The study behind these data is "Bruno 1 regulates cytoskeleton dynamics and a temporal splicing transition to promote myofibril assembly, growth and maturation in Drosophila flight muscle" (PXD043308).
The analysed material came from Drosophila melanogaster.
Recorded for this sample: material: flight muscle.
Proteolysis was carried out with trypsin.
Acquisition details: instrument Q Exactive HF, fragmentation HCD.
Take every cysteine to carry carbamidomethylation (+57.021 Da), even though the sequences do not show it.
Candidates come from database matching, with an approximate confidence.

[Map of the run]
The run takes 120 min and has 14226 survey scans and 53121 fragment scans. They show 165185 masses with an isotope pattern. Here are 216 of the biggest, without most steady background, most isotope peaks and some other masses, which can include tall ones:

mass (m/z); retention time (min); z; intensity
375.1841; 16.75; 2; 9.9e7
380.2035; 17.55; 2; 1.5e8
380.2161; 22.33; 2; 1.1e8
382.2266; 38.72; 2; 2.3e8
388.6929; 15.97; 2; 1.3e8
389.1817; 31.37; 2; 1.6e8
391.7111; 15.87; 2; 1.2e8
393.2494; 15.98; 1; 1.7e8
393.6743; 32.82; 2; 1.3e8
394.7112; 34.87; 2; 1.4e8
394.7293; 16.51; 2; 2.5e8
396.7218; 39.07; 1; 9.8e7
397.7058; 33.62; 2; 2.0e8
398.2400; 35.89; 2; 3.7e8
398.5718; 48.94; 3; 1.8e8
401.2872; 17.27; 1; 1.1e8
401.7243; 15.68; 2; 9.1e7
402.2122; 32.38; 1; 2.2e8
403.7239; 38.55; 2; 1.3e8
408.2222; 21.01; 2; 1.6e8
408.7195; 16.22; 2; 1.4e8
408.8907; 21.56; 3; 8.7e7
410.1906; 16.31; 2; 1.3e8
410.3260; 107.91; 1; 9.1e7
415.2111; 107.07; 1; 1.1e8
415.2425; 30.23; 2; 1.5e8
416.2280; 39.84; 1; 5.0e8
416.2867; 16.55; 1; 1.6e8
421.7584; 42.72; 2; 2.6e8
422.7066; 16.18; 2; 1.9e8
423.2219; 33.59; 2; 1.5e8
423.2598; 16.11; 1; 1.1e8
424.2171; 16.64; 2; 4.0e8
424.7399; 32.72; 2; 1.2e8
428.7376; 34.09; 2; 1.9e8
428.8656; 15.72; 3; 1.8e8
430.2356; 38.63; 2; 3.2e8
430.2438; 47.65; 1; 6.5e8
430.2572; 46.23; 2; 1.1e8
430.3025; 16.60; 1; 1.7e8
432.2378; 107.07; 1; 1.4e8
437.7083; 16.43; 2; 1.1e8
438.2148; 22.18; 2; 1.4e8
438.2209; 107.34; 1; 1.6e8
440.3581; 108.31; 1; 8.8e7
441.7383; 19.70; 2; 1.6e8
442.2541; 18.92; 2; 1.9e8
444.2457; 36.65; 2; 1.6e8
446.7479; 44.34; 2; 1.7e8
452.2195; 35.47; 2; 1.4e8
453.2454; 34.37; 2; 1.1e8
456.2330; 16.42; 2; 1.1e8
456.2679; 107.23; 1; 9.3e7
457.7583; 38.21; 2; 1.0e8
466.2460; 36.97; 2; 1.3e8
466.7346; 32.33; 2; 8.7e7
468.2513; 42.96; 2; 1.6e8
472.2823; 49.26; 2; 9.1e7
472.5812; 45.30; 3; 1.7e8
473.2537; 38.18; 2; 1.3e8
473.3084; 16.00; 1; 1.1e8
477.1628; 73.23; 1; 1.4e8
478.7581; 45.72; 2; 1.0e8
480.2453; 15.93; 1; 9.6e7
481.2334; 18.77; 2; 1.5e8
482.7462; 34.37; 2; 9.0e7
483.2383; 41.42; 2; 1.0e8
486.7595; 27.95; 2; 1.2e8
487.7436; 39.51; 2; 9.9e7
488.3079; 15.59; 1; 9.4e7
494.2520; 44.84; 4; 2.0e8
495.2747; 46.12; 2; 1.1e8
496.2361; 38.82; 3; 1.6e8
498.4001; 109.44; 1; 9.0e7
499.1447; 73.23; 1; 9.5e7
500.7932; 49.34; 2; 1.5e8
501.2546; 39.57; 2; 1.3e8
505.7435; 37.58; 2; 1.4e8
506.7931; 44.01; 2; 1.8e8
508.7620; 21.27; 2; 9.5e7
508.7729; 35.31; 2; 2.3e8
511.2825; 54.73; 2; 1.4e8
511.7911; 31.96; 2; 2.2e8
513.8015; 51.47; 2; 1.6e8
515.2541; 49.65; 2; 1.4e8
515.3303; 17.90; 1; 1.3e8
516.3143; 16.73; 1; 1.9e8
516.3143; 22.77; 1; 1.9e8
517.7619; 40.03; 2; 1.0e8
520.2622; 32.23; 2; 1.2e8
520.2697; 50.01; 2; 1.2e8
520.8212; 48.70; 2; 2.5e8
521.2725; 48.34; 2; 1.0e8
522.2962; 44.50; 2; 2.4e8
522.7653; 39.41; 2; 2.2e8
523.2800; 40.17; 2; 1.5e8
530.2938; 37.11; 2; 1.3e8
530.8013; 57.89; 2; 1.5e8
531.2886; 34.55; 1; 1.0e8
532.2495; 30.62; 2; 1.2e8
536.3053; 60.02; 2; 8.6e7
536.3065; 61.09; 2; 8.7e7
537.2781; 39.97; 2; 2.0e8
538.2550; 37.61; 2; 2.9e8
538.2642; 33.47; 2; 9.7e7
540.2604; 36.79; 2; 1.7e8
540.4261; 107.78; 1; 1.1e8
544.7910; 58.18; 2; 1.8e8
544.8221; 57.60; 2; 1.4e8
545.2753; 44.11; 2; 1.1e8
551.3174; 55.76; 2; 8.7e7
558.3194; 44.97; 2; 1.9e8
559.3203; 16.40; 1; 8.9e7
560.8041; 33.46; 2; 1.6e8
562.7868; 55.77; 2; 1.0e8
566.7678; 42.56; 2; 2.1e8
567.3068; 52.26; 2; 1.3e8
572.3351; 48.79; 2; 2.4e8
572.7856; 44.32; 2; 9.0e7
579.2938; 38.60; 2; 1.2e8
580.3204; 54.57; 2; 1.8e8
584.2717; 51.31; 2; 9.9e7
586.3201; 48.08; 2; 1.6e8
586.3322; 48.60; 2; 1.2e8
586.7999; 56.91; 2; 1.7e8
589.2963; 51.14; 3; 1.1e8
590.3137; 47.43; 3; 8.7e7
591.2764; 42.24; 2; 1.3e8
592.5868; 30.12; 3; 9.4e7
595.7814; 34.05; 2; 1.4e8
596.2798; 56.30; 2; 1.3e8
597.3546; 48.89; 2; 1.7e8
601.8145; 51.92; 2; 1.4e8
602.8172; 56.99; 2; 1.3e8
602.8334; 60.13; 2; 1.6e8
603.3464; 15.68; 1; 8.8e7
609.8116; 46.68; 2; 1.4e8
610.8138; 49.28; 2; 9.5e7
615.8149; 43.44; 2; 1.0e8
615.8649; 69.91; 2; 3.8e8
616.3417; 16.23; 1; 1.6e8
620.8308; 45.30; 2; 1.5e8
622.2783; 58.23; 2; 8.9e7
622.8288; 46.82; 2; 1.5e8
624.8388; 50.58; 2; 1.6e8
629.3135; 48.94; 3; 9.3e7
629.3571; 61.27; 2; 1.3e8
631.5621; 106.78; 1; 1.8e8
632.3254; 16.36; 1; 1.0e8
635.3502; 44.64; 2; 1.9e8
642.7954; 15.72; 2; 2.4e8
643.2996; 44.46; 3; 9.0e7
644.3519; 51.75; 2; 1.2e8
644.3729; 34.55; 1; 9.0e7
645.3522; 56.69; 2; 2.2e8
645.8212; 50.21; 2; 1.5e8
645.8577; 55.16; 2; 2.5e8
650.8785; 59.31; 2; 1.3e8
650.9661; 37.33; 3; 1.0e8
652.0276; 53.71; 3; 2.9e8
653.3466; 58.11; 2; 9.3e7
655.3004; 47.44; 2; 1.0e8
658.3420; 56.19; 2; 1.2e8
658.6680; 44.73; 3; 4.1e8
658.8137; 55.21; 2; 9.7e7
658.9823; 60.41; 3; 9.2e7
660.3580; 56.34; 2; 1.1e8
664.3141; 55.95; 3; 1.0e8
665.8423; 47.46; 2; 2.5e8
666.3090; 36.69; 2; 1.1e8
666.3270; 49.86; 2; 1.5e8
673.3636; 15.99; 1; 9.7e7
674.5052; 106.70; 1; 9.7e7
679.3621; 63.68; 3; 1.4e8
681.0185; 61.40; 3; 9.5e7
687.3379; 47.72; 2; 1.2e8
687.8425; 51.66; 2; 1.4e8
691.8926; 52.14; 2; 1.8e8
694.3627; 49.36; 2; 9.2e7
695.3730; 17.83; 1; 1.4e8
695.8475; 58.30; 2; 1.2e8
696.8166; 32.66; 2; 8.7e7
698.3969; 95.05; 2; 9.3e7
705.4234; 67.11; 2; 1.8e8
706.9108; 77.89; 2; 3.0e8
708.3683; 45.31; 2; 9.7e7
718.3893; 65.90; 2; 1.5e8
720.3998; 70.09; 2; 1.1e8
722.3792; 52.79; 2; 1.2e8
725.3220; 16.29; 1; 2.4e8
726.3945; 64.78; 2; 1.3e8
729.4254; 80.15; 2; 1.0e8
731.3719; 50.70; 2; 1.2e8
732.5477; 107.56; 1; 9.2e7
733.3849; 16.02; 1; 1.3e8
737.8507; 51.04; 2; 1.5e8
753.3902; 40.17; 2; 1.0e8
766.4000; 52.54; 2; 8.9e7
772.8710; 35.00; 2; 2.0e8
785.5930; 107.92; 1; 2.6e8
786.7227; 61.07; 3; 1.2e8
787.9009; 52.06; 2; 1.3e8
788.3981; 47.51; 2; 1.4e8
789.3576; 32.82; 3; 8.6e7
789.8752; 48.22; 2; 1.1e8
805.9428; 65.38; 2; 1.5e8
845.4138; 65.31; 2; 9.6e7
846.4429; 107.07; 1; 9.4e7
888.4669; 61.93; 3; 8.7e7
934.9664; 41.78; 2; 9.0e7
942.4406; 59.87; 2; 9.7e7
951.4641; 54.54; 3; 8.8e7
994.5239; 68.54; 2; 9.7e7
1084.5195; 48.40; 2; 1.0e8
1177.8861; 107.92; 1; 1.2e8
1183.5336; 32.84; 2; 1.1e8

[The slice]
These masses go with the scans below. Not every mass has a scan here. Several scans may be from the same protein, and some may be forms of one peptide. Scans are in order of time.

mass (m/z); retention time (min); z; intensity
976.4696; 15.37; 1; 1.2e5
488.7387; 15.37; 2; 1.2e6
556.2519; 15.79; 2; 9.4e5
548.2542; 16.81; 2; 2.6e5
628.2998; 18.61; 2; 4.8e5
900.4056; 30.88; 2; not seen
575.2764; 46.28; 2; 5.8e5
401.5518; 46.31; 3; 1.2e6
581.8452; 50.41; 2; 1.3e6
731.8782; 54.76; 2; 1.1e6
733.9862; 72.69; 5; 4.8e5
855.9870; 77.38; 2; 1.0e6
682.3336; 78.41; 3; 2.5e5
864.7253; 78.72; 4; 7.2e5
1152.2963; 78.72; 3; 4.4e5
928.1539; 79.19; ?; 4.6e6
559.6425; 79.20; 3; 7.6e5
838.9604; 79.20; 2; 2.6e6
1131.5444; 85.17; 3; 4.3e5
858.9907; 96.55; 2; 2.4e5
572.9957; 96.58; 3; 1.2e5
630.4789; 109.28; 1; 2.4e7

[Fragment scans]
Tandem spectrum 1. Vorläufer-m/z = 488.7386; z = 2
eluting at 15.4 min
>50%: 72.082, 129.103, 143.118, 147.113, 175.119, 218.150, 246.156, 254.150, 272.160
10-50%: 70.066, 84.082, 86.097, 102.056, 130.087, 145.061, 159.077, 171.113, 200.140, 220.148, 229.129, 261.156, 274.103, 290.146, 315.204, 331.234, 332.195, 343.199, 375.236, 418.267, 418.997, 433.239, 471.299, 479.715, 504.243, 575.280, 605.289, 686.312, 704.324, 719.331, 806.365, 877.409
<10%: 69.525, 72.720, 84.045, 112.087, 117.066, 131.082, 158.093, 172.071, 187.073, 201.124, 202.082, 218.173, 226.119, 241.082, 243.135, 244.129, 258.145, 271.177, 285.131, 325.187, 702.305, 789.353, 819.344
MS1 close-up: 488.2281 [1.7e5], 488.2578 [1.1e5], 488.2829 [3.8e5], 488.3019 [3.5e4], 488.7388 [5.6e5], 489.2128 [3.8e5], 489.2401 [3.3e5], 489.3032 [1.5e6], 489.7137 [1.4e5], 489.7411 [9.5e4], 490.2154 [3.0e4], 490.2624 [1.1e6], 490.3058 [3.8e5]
Top candidate: VASNGDTANK
Estimated confidence: secure, 99%
Close rivals: none
Protein: Methylthioribose-1-phosphate isomerase (CG11334, Q9V9X4)
Peaks accounted for:
| m/z | ion |
|---|---|
| 147.11 | y1 |
| 261.16 | y2 |
| 332.20 | y3 |
| 433.24 | y4 |
| 605.29 | y6 |
| 719.33 | y7 |
| 806.37 | y8 |
| 877.41 | y9 |
| 171.11 | b2 |
| 258.15 | b3 |
| 129.10 | y1-H2O |
| 130.09 | y1-NH3 |
| 244.13 | y2-NH3 |
| 702.31 | y7-NH3 |
| 143.12 | a2 |
| 274.10 | GDT internal |
| 72.08 | immonium V |
| 84.08 | immonium K-NH3 |

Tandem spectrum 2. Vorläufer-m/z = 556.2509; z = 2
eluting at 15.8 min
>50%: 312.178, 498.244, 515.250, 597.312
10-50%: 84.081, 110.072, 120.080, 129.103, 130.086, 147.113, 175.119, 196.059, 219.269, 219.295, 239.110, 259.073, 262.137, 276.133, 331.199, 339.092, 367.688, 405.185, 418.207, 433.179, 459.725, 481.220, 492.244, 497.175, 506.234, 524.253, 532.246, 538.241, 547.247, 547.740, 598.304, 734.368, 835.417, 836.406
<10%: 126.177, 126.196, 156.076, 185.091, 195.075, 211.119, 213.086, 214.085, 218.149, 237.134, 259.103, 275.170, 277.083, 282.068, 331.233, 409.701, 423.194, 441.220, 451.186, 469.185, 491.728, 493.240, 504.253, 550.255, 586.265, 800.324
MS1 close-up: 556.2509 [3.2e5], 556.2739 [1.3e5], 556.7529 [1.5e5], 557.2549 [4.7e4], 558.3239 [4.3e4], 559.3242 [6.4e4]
Top candidate: EM(+15.99)THVGEHR
Estimated confidence: secure, 99%
Close rivals: none
Protein: Methylthioribose-1-phosphate isomerase (CG11334, Q9V9X4)
Peaks accounted for:
| m/z | ion |
|---|---|
| 175.12 | y1 |
| 312.18 | y2 |
| 441.22 | y3 |
| 498.24 | y4 |
| 597.31 | y5 |
| 734.37 | y6 |
| 367.69 | y6++ |
| 835.42 | y7 |
| 418.21 | y7++ |
| 491.73 | y8++ |
| 277.08 | b2 |
| 800.32 | b7 |
| 481.22 | y4-NH3 |
| 409.70 | y7-NH3++ |
| 213.09 | b2-CH4SO |
| 259.07 | b2-H2O |
| 524.25 | parent-CH4SO++ |
| 547.25 | parent-H2O++ |
| 547.74 | parent-NH3++ |
| 237.13 | HV internal |
| 110.07 | immonium H |

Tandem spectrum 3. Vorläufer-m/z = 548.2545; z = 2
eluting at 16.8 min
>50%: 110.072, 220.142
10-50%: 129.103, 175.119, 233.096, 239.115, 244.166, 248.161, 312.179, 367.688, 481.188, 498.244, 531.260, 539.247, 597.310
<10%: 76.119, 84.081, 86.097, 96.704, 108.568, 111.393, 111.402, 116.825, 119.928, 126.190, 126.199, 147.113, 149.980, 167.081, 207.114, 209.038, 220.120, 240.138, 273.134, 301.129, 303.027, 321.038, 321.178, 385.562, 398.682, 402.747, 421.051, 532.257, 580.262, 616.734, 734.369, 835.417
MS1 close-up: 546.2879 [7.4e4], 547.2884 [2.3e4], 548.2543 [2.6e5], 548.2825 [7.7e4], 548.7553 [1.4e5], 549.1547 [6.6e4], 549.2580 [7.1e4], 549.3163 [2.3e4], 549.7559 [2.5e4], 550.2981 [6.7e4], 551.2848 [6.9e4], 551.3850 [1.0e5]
Against scan 2, this peptide measures about 15.99 Da lighter. Recurring here: scan 2's y1, y2, y4, y5, y6, y6++ and y7.
Top candidate: EMTHVGEHR
Estimated confidence: secure, 99%
Close rivals: none
Protein: Methylthioribose-1-phosphate isomerase (CG11334, Q9V9X4)
Peaks accounted for:
| m/z | ion |
|---|---|
| 175.12 | y1 |
| 312.18 | y2 |
| 498.24 | y4 |
| 597.31 | y5 |
| 734.37 | y6 |
| 367.69 | y6++ |
| 835.42 | y7 |
| 481.19 | b4-H2O |
| 233.10 | a2 |
| 539.25 | parent-H2O++ |
| 239.12 | TH internal |
| 110.07 | immonium H |

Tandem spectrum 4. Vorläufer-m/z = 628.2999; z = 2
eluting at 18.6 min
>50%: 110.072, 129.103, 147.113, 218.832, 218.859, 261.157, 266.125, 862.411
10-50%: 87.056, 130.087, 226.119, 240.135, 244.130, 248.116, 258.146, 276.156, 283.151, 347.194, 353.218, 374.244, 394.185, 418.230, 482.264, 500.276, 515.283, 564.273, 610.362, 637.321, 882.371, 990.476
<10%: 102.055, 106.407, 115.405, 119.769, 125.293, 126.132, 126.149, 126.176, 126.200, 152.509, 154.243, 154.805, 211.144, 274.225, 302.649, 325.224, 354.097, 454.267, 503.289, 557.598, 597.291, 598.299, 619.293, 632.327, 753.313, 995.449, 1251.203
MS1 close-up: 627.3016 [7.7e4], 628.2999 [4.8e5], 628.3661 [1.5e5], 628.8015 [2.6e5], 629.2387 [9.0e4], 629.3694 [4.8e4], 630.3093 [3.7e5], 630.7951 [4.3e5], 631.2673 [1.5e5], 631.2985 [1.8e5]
Top candidate: GAHQTEEEINK
Estimated confidence: secure, 99%
Close rivals: none
Protein: MIP18 family protein galla-1 (galla-1, Q9V968)
Peaks accounted for:
| m/z | ion |
|---|---|
| 147.11 | y1 |
| 261.16 | y2 |
| 374.24 | y3 |
| 503.29 | y4 |
| 632.33 | y5 |
| 862.41 | y7 |
| 990.48 | y8 |
| 564.27 | y9++ |
| 266.13 | b3 |
| 394.19 | b4 |
| 248.12 | b5++ |
| 753.31 | b7 |
| 882.37 | b8 |
| 995.45 | b9 |
| 129.10 | y1-H2O |
| 130.09 | y1-NH3 |
| 244.13 | y2-NH3 |
| 619.29 | parent-H2O++ |
| 87.06 | immonium N |
| 102.06 | immonium E |
| 110.07 | immonium H |

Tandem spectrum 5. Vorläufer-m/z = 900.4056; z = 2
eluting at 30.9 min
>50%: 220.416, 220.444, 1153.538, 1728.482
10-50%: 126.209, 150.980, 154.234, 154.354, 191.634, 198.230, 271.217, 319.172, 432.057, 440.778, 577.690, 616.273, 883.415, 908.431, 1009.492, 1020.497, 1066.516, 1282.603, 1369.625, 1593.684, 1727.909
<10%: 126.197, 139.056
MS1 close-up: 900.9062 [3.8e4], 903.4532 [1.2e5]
Top candidate: AGGTGSSESGTGSSSASISGR
Estimated confidence: probable, 90%
Close rivals: none
Protein: MIP18 family protein galla-1 (galla-1, Q9V968)
Peaks accounted for:
| m/z | ion |
|---|---|
| 319.17 | y3 |
| 908.43 | y10 |
| 1009.49 | y11 |
| 1066.52 | y12 |
| 1153.54 | y13 |
| 1282.60 | y14 |
| 1369.63 | y15 |

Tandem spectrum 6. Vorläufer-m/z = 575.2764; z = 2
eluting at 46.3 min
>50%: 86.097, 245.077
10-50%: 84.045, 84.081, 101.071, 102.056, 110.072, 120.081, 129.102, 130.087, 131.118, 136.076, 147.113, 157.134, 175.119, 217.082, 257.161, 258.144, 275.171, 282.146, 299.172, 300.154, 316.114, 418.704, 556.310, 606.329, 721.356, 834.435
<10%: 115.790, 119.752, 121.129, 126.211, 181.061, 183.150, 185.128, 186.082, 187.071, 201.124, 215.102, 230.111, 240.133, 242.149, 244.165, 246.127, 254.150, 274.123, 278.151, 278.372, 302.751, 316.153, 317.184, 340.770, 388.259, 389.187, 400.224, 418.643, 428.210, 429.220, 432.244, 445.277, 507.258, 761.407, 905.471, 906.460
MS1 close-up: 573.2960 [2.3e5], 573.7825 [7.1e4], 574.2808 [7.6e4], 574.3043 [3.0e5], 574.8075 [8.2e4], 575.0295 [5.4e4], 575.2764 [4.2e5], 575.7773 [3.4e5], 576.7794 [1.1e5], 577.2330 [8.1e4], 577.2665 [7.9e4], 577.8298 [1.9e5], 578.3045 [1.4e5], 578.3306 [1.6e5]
Top candidate: DEAIDVTQMK
Estimated confidence: secure, 99%
Close rivals: none
Protein: Methylthioribose-1-phosphate isomerase (CG11334, Q9V9X4)
Peaks accounted for:
| m/z | ion |
|---|---|
| 147.11 | y1 |
| 278.15 | y2 |
| 507.26 | y4 |
| 606.33 | y5 |
| 721.36 | y6 |
| 834.44 | y7 |
| 905.47 | y8 |
| 245.08 | b2 |
| 316.11 | b3 |
| 129.10 | y1-H2O |
| 130.09 | y1-NH3 |
| 389.19 | y3-NH3 |
| 217.08 | a2 |
| 300.15 | AID internal |
| 316.15 | DVT internal |
| 84.05 | immonium E-H2O |
| 84.08 | immonium K-NH3 |
| 86.10 | immonium L/I |
| 101.07 | immonium Q |
| 102.06 | immonium E |

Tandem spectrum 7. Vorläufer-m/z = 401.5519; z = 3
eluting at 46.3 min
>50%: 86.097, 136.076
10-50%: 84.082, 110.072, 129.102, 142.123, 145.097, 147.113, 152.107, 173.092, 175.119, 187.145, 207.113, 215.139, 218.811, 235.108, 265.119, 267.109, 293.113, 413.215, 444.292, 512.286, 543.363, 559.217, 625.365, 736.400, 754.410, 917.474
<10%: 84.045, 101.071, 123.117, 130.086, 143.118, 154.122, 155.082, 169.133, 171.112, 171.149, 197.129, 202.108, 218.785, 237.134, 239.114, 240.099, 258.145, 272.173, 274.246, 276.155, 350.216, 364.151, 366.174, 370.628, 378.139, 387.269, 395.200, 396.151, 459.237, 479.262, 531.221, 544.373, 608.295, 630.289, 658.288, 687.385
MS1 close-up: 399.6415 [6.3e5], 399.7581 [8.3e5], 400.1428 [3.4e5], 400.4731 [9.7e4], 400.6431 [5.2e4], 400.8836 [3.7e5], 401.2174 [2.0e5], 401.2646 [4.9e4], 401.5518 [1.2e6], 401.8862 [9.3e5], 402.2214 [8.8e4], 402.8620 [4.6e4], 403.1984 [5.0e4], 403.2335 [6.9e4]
Top candidate: LTAYELVHEK
Estimated confidence: secure, 99%
Close rivals: none
Protein: Methylthioribose-1-phosphate isomerase (CG11334, Q9V9X4)
Peaks accounted for:
| m/z | ion |
|---|---|
| 147.11 | y1 |
| 276.16 | y2 |
| 413.22 | y3 |
| 207.11 | y3++ |
| 512.29 | y4 |
| 625.37 | y5 |
| 754.41 | y6 |
| 917.47 | y7 |
| 459.24 | y7++ |
| 215.14 | b2 |
| 129.10 | y1-H2O |
| 130.09 | y1-NH3 |
| 258.15 | y2-H2O |
| 395.20 | y3-H2O |
| 736.40 | y6-H2O |
| 197.13 | b2-H2O |
| 187.15 | a2 |
| 145.10 | TA-CO internal |
| 155.08 | TA-H2O internal |
| 173.09 | TA internal |
| 235.11 | AY internal |
| 237.13 | VH internal |
| 239.11 | HE-CO internal |
| 265.12 | YE-CO internal |
| 267.11 | HE internal |
| 293.11 | YE internal |
| 350.22 | LVH internal |
| 364.15 | AYE internal |
| 366.17 | VHE internal |
| 479.26 | ELVH internal |
| 84.05 | immonium E-H2O |
| 84.08 | immonium K-NH3 |
| 86.10 | immonium L/I |
| 110.07 | immonium H |
| 136.08 | immonium Y |

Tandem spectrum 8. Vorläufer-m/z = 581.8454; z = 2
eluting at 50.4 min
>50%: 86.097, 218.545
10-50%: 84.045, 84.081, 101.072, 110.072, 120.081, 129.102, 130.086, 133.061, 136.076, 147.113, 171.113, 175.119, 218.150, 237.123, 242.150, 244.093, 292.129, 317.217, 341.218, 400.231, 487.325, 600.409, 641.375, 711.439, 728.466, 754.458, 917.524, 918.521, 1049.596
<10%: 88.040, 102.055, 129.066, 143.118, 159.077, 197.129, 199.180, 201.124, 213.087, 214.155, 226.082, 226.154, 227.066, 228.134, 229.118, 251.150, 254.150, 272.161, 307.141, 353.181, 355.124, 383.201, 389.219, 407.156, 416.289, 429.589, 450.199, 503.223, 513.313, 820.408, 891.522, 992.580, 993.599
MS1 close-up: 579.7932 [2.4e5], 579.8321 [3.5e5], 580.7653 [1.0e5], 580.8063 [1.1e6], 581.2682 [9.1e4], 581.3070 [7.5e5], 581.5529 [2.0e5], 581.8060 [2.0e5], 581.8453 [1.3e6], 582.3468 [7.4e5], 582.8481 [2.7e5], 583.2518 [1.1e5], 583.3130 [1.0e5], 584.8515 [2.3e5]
Top candidate: IGTYQIAVVAK
Estimated confidence: secure, 99%
Close rivals: none
Protein: Methylthioribose-1-phosphate isomerase (CG11334, Q9V9X4)
Peaks accounted for:
| m/z | ion |
|---|---|
| 147.11 | y1 |
| 218.15 | y2 |
| 317.22 | y3 |
| 416.29 | y4 |
| 487.33 | y5 |
| 600.41 | y6 |
| 728.47 | y7 |
| 891.52 | y8 |
| 992.58 | y9 |
| 1049.60 | y10 |
| 171.11 | b2 |
| 272.16 | b3 |
| 129.10 | y1-H2O |
| 130.09 | y1-NH3 |
| 201.12 | y2-NH3 |
| 711.44 | y7-NH3 |
| 254.15 | b3-H2O |
| 143.12 | a2 |
| 159.08 | GT internal |
| 214.16 | QI-CO internal |
| 242.15 | QI internal |
| 292.13 | YQ internal |
| 341.22 | AVVA internal |
| 450.20 | GTYQ internal |
| 84.05 | immonium Q-NH3 |
| 84.08 | immonium K-NH3 |
| 86.10 | immonium L/I |
| 101.07 | immonium Q |
| 136.08 | immonium Y |
Likely interfering peptide: DQYLQLPQR (2+, m/z 580.81): y1 175.12, b2 244.09, y3 400.23, b3 407.16, y4 513.31, y5 641.38, y6 754.46, y7 917.52

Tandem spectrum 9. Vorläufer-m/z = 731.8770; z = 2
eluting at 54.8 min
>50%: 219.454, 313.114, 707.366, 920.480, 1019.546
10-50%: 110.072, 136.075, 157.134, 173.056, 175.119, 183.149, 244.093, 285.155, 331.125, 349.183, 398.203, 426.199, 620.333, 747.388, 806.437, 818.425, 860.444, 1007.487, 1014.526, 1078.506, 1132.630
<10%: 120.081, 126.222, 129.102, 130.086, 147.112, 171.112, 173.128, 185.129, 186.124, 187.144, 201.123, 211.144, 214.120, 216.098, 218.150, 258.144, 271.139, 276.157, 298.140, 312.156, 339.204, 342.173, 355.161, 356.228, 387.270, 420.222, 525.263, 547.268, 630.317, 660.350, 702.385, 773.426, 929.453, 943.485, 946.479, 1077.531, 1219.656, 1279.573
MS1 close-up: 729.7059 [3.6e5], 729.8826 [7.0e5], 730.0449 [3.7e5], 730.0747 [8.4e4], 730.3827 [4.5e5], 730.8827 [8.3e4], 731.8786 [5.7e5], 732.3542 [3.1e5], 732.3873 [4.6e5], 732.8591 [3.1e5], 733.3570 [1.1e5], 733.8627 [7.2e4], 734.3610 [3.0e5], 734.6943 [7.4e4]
Top candidate: DGASIVNVSSIASSR
Estimated confidence: secure, 99%
Close rivals: none
Protein: RH08058p (CG7322, Q8SYA6)
Peaks accounted for:
| m/z | ion |
|---|---|
| 175.12 | y1 |
| 349.18 | y3 |
| 420.22 | y4 |
| 620.33 | y6 |
| 707.37 | y7 |
| 806.44 | y8 |
| 920.48 | y9 |
| 1019.55 | y10 |
| 1132.63 | y11 |
| 1219.66 | y12 |
| 173.06 | b2 |
| 244.09 | b3 |
| 331.13 | b4 |
| 313.11 | b4-H2O |
| 426.20 | b5-H2O |
| 525.26 | b6-H2O |
| 216.10 | a3 |
| 173.13 | SI-CO internal |
| 186.12 | VN-CO internal |
| 201.12 | SI internal |
| 214.12 | VN internal |
Likely interfering peptide: ALDSMQASLEAEAK (2+, m/z 732.36): y1 147.11, b2 185.13, y2 218.15, y5 547.27, y7 747.39, y8 818.43, y9 946.48, y10 1077.53

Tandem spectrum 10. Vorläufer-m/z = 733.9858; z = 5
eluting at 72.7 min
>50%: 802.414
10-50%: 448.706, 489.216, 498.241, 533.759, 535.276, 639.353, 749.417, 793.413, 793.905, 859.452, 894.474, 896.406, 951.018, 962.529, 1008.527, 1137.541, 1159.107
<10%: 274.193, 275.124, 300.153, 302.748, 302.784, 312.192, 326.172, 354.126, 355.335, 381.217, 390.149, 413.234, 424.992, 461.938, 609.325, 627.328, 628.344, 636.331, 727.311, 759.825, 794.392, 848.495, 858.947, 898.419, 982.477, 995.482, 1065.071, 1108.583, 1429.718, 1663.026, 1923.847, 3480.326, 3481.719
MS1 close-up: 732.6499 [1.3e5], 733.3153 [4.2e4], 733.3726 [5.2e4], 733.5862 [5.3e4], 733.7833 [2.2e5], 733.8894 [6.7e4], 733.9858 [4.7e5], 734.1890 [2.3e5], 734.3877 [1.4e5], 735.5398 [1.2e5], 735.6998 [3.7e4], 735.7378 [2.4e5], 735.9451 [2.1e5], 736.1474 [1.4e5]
Top candidate: HHDVPFYVAAPLTSIDLAIPGGDHIIIEERPDR selected as M+2
Estimated confidence: secure, 99%
Close rivals: none
Protein: Methylthioribose-1-phosphate isomerase (CG11334, Q9V9X4)
Peaks accounted for:
| m/z | ion |
|---|---|
| 639.35 | y10++ |
| 802.41 | y14++ |
| 535.28 | y14+++ |
| 858.95 | y15++ |
| 894.47 | y16++ |
| 951.02 | y17++ |
| 1008.53 | y18++ |
| 1065.07 | y19++ |
| 1108.58 | y20++ |
| 1159.11 | y21++ |
| 275.12 | b2 |
| 390.15 | b3 |
| 489.22 | b4 |
| 896.41 | b7 |
| 448.71 | b7++ |
| 995.48 | b8 |
| 498.24 | b8++ |
| 533.76 | b9++ |
| 1137.54 | b10 |
| 793.41 | y14-H2O++ |
| 793.91 | y14-NH3++ |
| 300.15 | DLA internal |
| 312.19 | PLT internal |
| 859.45 | y15++ isotope |

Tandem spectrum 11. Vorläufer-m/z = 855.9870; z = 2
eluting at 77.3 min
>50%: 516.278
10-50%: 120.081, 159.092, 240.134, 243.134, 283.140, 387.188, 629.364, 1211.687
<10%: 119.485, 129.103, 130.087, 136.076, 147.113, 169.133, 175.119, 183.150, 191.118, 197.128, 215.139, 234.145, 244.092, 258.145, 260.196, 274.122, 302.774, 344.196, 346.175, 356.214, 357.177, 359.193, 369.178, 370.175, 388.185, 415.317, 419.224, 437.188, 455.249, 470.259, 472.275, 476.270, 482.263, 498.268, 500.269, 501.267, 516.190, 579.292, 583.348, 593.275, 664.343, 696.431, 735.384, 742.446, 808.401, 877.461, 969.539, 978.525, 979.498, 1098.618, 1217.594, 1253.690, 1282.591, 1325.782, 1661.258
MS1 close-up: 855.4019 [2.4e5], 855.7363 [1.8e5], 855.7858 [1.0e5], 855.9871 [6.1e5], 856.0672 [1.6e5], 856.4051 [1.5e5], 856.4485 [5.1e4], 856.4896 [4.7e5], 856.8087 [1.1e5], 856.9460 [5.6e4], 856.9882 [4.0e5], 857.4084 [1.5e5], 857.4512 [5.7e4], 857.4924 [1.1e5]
Top candidate: GSLEILDQLLLPGQSK
Estimated confidence: secure, 99%
Close rivals: none
Protein: Methylthioribose-1-phosphate isomerase (CG11334, Q9V9X4)
Peaks accounted for:
| m/z | ion |
|---|---|
| 147.11 | y1 |
| 234.15 | y2 |
| 419.22 | y4 |
| 516.28 | y5 |
| 629.36 | y6 |
| 742.45 | y7 |
| 1098.62 | y10 |
| 1211.69 | y11 |
| 258.15 | b3 |
| 387.19 | b4 |
| 500.27 | b5 |
| 969.54 | b9 |
| 129.10 | y1-H2O |
| 130.09 | y1-NH3 |
| 344.20 | y3-H2O |
| 498.27 | y5-H2O |
| 240.13 | b3-H2O |
| 369.18 | b4-H2O |
| 482.26 | b5-H2O |
| 359.19 | a4 |
| 472.28 | a5 |
| 215.14 | LE-CO internal |
| 243.13 | LE internal |
| 244.09 | DQ internal |
| 283.14 | PGQ internal |
| 357.18 | LDQ internal |
| 370.18 | PGQS internal |
| 470.26 | ILDQ internal |

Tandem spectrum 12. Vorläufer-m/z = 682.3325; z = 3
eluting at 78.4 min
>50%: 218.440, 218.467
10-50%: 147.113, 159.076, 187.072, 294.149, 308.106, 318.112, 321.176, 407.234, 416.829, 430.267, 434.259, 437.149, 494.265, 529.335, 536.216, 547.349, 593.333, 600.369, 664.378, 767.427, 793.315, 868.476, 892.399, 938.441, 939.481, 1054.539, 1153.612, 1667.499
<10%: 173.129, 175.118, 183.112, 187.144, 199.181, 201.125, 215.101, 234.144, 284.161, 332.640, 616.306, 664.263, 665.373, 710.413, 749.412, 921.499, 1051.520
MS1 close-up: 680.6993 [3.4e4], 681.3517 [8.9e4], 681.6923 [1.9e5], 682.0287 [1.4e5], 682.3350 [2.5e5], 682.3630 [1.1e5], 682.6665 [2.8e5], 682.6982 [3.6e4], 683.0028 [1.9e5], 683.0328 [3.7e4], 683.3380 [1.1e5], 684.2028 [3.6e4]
Top candidate: FCEVQEVVDATGYLLSSK
Estimated confidence: secure, 99%
Close rivals: none
Protein: RH08058p (CG7322, Q8SYA6)
Peaks accounted for:
| m/z | ion |
|---|---|
| 147.11 | y1 |
| 234.14 | y2 |
| 321.18 | y3 |
| 434.26 | y4 |
| 547.35 | y5 |
| 710.41 | y6 |
| 767.43 | y7 |
| 868.48 | y8 |
| 1054.54 | y10 |
| 1153.61 | y11 |
| 308.11 | b2 |
| 437.15 | b3 |
| 536.22 | b4 |
| 793.32 | b6 |
| 529.34 | y5-H2O |
| 749.41 | y7-H2O |
| 921.50 | y9-H2O |
| 159.08 | TG internal |
| 173.13 | LS-CO internal |
| 183.11 | LS-H2O internal |
| 201.13 | LS internal |
| 215.10 | VD internal |
Likely interfering peptide: DAMVEVHGVLNTIAVSLM(+15.99)K (3+, m/z 681.69): b2 187.07, y2 294.15, b3 318.11, y3 407.23, y4 494.27, y5 593.33, b9 938.44, b10 1051.52

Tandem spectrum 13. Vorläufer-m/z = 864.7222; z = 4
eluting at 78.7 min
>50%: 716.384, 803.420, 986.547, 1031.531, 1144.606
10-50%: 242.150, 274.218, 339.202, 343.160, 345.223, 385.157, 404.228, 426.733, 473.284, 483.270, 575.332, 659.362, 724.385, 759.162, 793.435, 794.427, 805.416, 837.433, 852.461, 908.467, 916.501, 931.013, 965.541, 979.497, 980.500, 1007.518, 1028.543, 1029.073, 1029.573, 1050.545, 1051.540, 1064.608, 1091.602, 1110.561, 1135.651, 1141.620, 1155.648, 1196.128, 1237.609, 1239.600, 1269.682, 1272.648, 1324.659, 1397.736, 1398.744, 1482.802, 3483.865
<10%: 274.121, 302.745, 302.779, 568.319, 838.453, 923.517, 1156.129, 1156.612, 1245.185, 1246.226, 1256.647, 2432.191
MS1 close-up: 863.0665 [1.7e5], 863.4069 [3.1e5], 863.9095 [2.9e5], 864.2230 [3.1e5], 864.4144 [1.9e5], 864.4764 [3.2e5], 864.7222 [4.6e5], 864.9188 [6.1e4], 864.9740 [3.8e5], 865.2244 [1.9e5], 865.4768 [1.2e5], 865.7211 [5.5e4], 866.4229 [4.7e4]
Top candidate: KPEQLQQLVAFDPVHIQPLQLDLSGWQAVR selected as M+2
Estimated confidence: secure, 99%
Close rivals: none
Protein: RH08058p (CG7322, Q8SYA6)
Peaks accounted for:
| m/z | ion |
|---|---|
| 345.22 | y3 |
| 473.28 | y4 |
| 659.36 | y5 |
| 716.38 | y6 |
| 803.42 | y7 |
| 916.50 | y8 |
| 1031.53 | y9 |
| 1144.61 | y10 |
| 1272.65 | y11 |
| 1482.80 | y13 |
| 931.01 | y16++ |
| 1029.07 | y18++ |
| 1245.19 | y22++ |
| 724.39 | b6 |
| 852.46 | b7 |
| 426.73 | b7++ |
| 965.54 | b8 |
| 483.27 | b8++ |
| 1064.61 | b9 |
| 1135.65 | b10 |
| 568.32 | b10++ |
| 1397.74 | b12 |
| 986.55 | b17++ |
| 1091.60 | b19++ |
| 1155.65 | b20++ |
| 1269.68 | b22++ |
| 242.15 | QL internal |
| 339.20 | IQP internal |
| 575.33 | PVHIQ internal |
| 1029.57 | y18++ isotope |
| 1398.74 | b12 isotope |

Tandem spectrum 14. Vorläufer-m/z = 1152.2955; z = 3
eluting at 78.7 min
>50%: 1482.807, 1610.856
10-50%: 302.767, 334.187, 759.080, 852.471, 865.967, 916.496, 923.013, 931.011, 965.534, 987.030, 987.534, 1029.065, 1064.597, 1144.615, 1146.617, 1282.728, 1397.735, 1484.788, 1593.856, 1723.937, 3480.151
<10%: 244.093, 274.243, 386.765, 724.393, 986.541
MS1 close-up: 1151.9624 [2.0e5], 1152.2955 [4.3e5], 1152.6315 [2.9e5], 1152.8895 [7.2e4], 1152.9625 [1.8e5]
Top candidate: KPEQLQQLVAFDPVHIQPLQLDLSGWQAVR selected as M+1
Estimated confidence: probable, 90%
Close rivals: none
Protein: RH08058p (CG7322, Q8SYA6)
Peaks accounted for:
| m/z | ion |
|---|---|
| 916.50 | y8 |
| 1144.62 | y10 |
| 1482.81 | y13 |
| 1610.86 | y14 |
| 1723.94 | y15 |
| 931.01 | y16++ |
| 1029.07 | y18++ |
| 724.39 | b6 |
| 852.47 | b7 |
| 965.53 | b8 |
| 1064.60 | b9 |
| 1282.73 | b11 |
| 1397.74 | b12 |
| 1593.86 | b14 |
| 865.97 | b15++ |
| 986.54 | b17++ |
| 1146.62 | b20-H2O++ |
| 334.19 | PVH internal |

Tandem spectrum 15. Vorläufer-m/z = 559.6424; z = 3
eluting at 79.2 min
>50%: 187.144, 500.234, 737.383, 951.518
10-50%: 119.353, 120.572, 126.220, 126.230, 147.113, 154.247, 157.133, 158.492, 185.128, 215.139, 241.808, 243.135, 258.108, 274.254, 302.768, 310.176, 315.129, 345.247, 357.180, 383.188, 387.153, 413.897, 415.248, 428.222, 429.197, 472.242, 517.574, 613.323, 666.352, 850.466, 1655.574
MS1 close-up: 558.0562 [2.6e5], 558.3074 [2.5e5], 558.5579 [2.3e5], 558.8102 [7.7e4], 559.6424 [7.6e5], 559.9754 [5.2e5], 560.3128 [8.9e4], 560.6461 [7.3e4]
Top candidate: IAADELITLANELYK
Estimated confidence: secure, 99%
Close rivals: none
Protein: Methylthioribose-1-phosphate isomerase (CG11334, Q9V9X4)
Peaks accounted for:
| m/z | ion |
|---|---|
| 147.11 | y1 |
| 310.18 | y2 |
| 666.35 | y5 |
| 737.38 | y6 |
| 850.47 | y7 |
| 951.52 | y8 |
| 185.13 | b2 |
| 500.23 | b5 |
| 613.32 | b6 |
| 157.13 | a2 |
| 472.24 | a5 |
| 187.14 | IT-CO internal |
| 215.14 | IT internal |
| 243.14 | EL internal |
| 258.11 | AAD internal |
| 315.13 | ANE internal |
| 387.15 | AADE internal |
| 429.20 | ADEL internal |

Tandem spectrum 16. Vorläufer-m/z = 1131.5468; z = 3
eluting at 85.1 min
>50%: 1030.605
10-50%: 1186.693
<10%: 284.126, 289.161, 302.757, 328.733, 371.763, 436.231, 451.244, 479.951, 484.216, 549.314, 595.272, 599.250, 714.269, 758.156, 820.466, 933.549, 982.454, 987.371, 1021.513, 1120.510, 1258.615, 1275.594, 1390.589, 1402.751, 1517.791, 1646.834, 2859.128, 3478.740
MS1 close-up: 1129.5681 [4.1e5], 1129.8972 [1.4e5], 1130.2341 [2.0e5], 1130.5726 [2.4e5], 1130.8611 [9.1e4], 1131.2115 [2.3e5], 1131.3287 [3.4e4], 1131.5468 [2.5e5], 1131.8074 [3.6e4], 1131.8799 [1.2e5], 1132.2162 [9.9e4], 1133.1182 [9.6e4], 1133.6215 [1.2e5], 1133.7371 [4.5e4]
Top candidate: no peptide assigned

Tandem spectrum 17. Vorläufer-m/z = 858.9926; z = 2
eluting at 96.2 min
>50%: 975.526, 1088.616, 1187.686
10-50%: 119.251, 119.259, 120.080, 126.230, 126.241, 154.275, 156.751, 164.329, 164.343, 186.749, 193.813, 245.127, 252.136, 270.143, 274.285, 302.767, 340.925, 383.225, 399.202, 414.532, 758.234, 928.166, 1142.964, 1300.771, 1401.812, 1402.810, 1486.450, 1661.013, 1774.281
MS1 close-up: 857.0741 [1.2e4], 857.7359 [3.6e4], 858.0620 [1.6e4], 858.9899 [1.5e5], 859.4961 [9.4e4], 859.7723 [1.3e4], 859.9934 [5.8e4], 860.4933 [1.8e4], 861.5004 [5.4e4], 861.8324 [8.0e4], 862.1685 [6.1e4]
Top candidate: FPATLVLDSMVAALLR
Estimated confidence: probable, 90%
Close rivals: none
Protein: Methylthioribose-1-phosphate isomerase (CG11334, Q9V9X4)
Peaks accounted for:
| m/z | ion |
|---|---|
| 975.53 | y9 |
| 1088.62 | y10 |
| 1187.69 | y11 |
| 1300.77 | y12 |
| 1401.81 | y13 |
| 245.13 | b2 |
| 399.20 | b4-H2O |
| 252.14 | PAT-H2O internal |
| 270.14 | PAT internal |
| 120.08 | immonium F |
| 1402.81 | y13 isotope |

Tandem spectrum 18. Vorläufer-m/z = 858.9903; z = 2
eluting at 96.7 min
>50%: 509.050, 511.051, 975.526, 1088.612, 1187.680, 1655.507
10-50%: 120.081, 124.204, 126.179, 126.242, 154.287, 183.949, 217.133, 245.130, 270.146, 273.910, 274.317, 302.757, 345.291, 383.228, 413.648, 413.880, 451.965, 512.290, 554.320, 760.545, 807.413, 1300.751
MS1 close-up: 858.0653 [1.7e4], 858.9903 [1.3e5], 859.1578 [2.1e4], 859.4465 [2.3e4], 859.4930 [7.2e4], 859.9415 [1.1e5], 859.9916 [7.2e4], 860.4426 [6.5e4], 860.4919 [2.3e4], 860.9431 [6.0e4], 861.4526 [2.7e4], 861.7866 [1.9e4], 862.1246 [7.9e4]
Same precursor as scan 17 and at about the same time. Recurring here: that scan's b2, y9, y10, y11 and y12.
Top candidate: FPATLVLDSMVAALLR
Estimated confidence: probable, 90%
Close rivals: none
Protein: Methylthioribose-1-phosphate isomerase (CG11334, Q9V9X4)
Peaks accounted for:
| m/z | ion |
|---|---|
| 975.53 | y9 |
| 1088.61 | y10 |
| 1187.68 | y11 |
| 1300.75 | y12 |
| 245.13 | b2 |
| 512.29 | b5-H2O |
| 217.13 | a2 |
| 270.15 | PAT internal |
| 383.23 | PATL internal |
| 120.08 | immonium F |

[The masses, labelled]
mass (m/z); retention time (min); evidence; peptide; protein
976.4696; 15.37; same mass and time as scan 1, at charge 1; VASNGDTANK; CG11334
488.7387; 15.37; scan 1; VASNGDTANK; CG11334
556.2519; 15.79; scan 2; EM(+15.99)THVGEHR; CG11334
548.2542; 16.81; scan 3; EMTHVGEHR; CG11334
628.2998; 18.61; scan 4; GAHQTEEEINK; galla-1
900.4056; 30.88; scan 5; AGGTGSSESGTGSSSASISGR; galla-1
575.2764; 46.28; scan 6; DEAIDVTQMK; CG11334
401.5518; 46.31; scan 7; LTAYELVHEK; CG11334
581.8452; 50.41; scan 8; IGTYQIAVVAK; CG11334
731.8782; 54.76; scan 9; DGASIVNVSSIASSR; RH08058p (Q8SYA6)
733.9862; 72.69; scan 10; HHDVPFYVAAPLTSIDLAIPGGDHIIIEERPDR selected as M+2; CG11334
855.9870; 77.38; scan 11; GSLEILDQLLLPGQSK; CG11334
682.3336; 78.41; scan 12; FCEVQEVVDATGYLLSSK; RH08058p (Q8SYA6)
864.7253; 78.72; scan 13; KPEQLQQLVAFDPVHIQPLQLDLSGWQAVR selected as M+2; RH08058p (Q8SYA6)
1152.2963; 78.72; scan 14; KPEQLQQLVAFDPVHIQPLQLDLSGWQAVR selected as M+1; RH08058p (Q8SYA6)
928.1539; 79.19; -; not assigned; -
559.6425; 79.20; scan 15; IAADELITLANELYK; CG11334
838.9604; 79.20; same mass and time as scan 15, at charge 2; IAADELITLANELYK; CG11334
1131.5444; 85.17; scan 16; not assigned; -
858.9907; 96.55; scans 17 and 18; FPATLVLDSMVAALLR; CG11334
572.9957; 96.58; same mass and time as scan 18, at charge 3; FPATLVLDSMVAALLR; CG11334
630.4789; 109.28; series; likely an ethoxylated polymer, one of a series 44.026 Da apart in neutral mass; -

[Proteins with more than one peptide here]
- Scans 1, 2, 3, 6, 7, 8, 10, 11, 15, 17 and 18: 9 peptides of Methylthioribose-1-phosphate isomerase (CG11334, Q9V9X4). These scans cover residues 11-26, 97-121, 217-242 and 256-318 of its 364 residues.
- Scans 4 and 5: 2 peptides of MIP18 family protein galla-1 (galla-1, Q9V968). These scans cover residues 33-53 and 179-189 of its 218 residues.
- Scans 9, 12, 13 and 14: 3 peptides of RH08058p (CG7322, Q8SYA6). These scans cover residues 40-69, 125-139 and 207-224 of its 242 residues.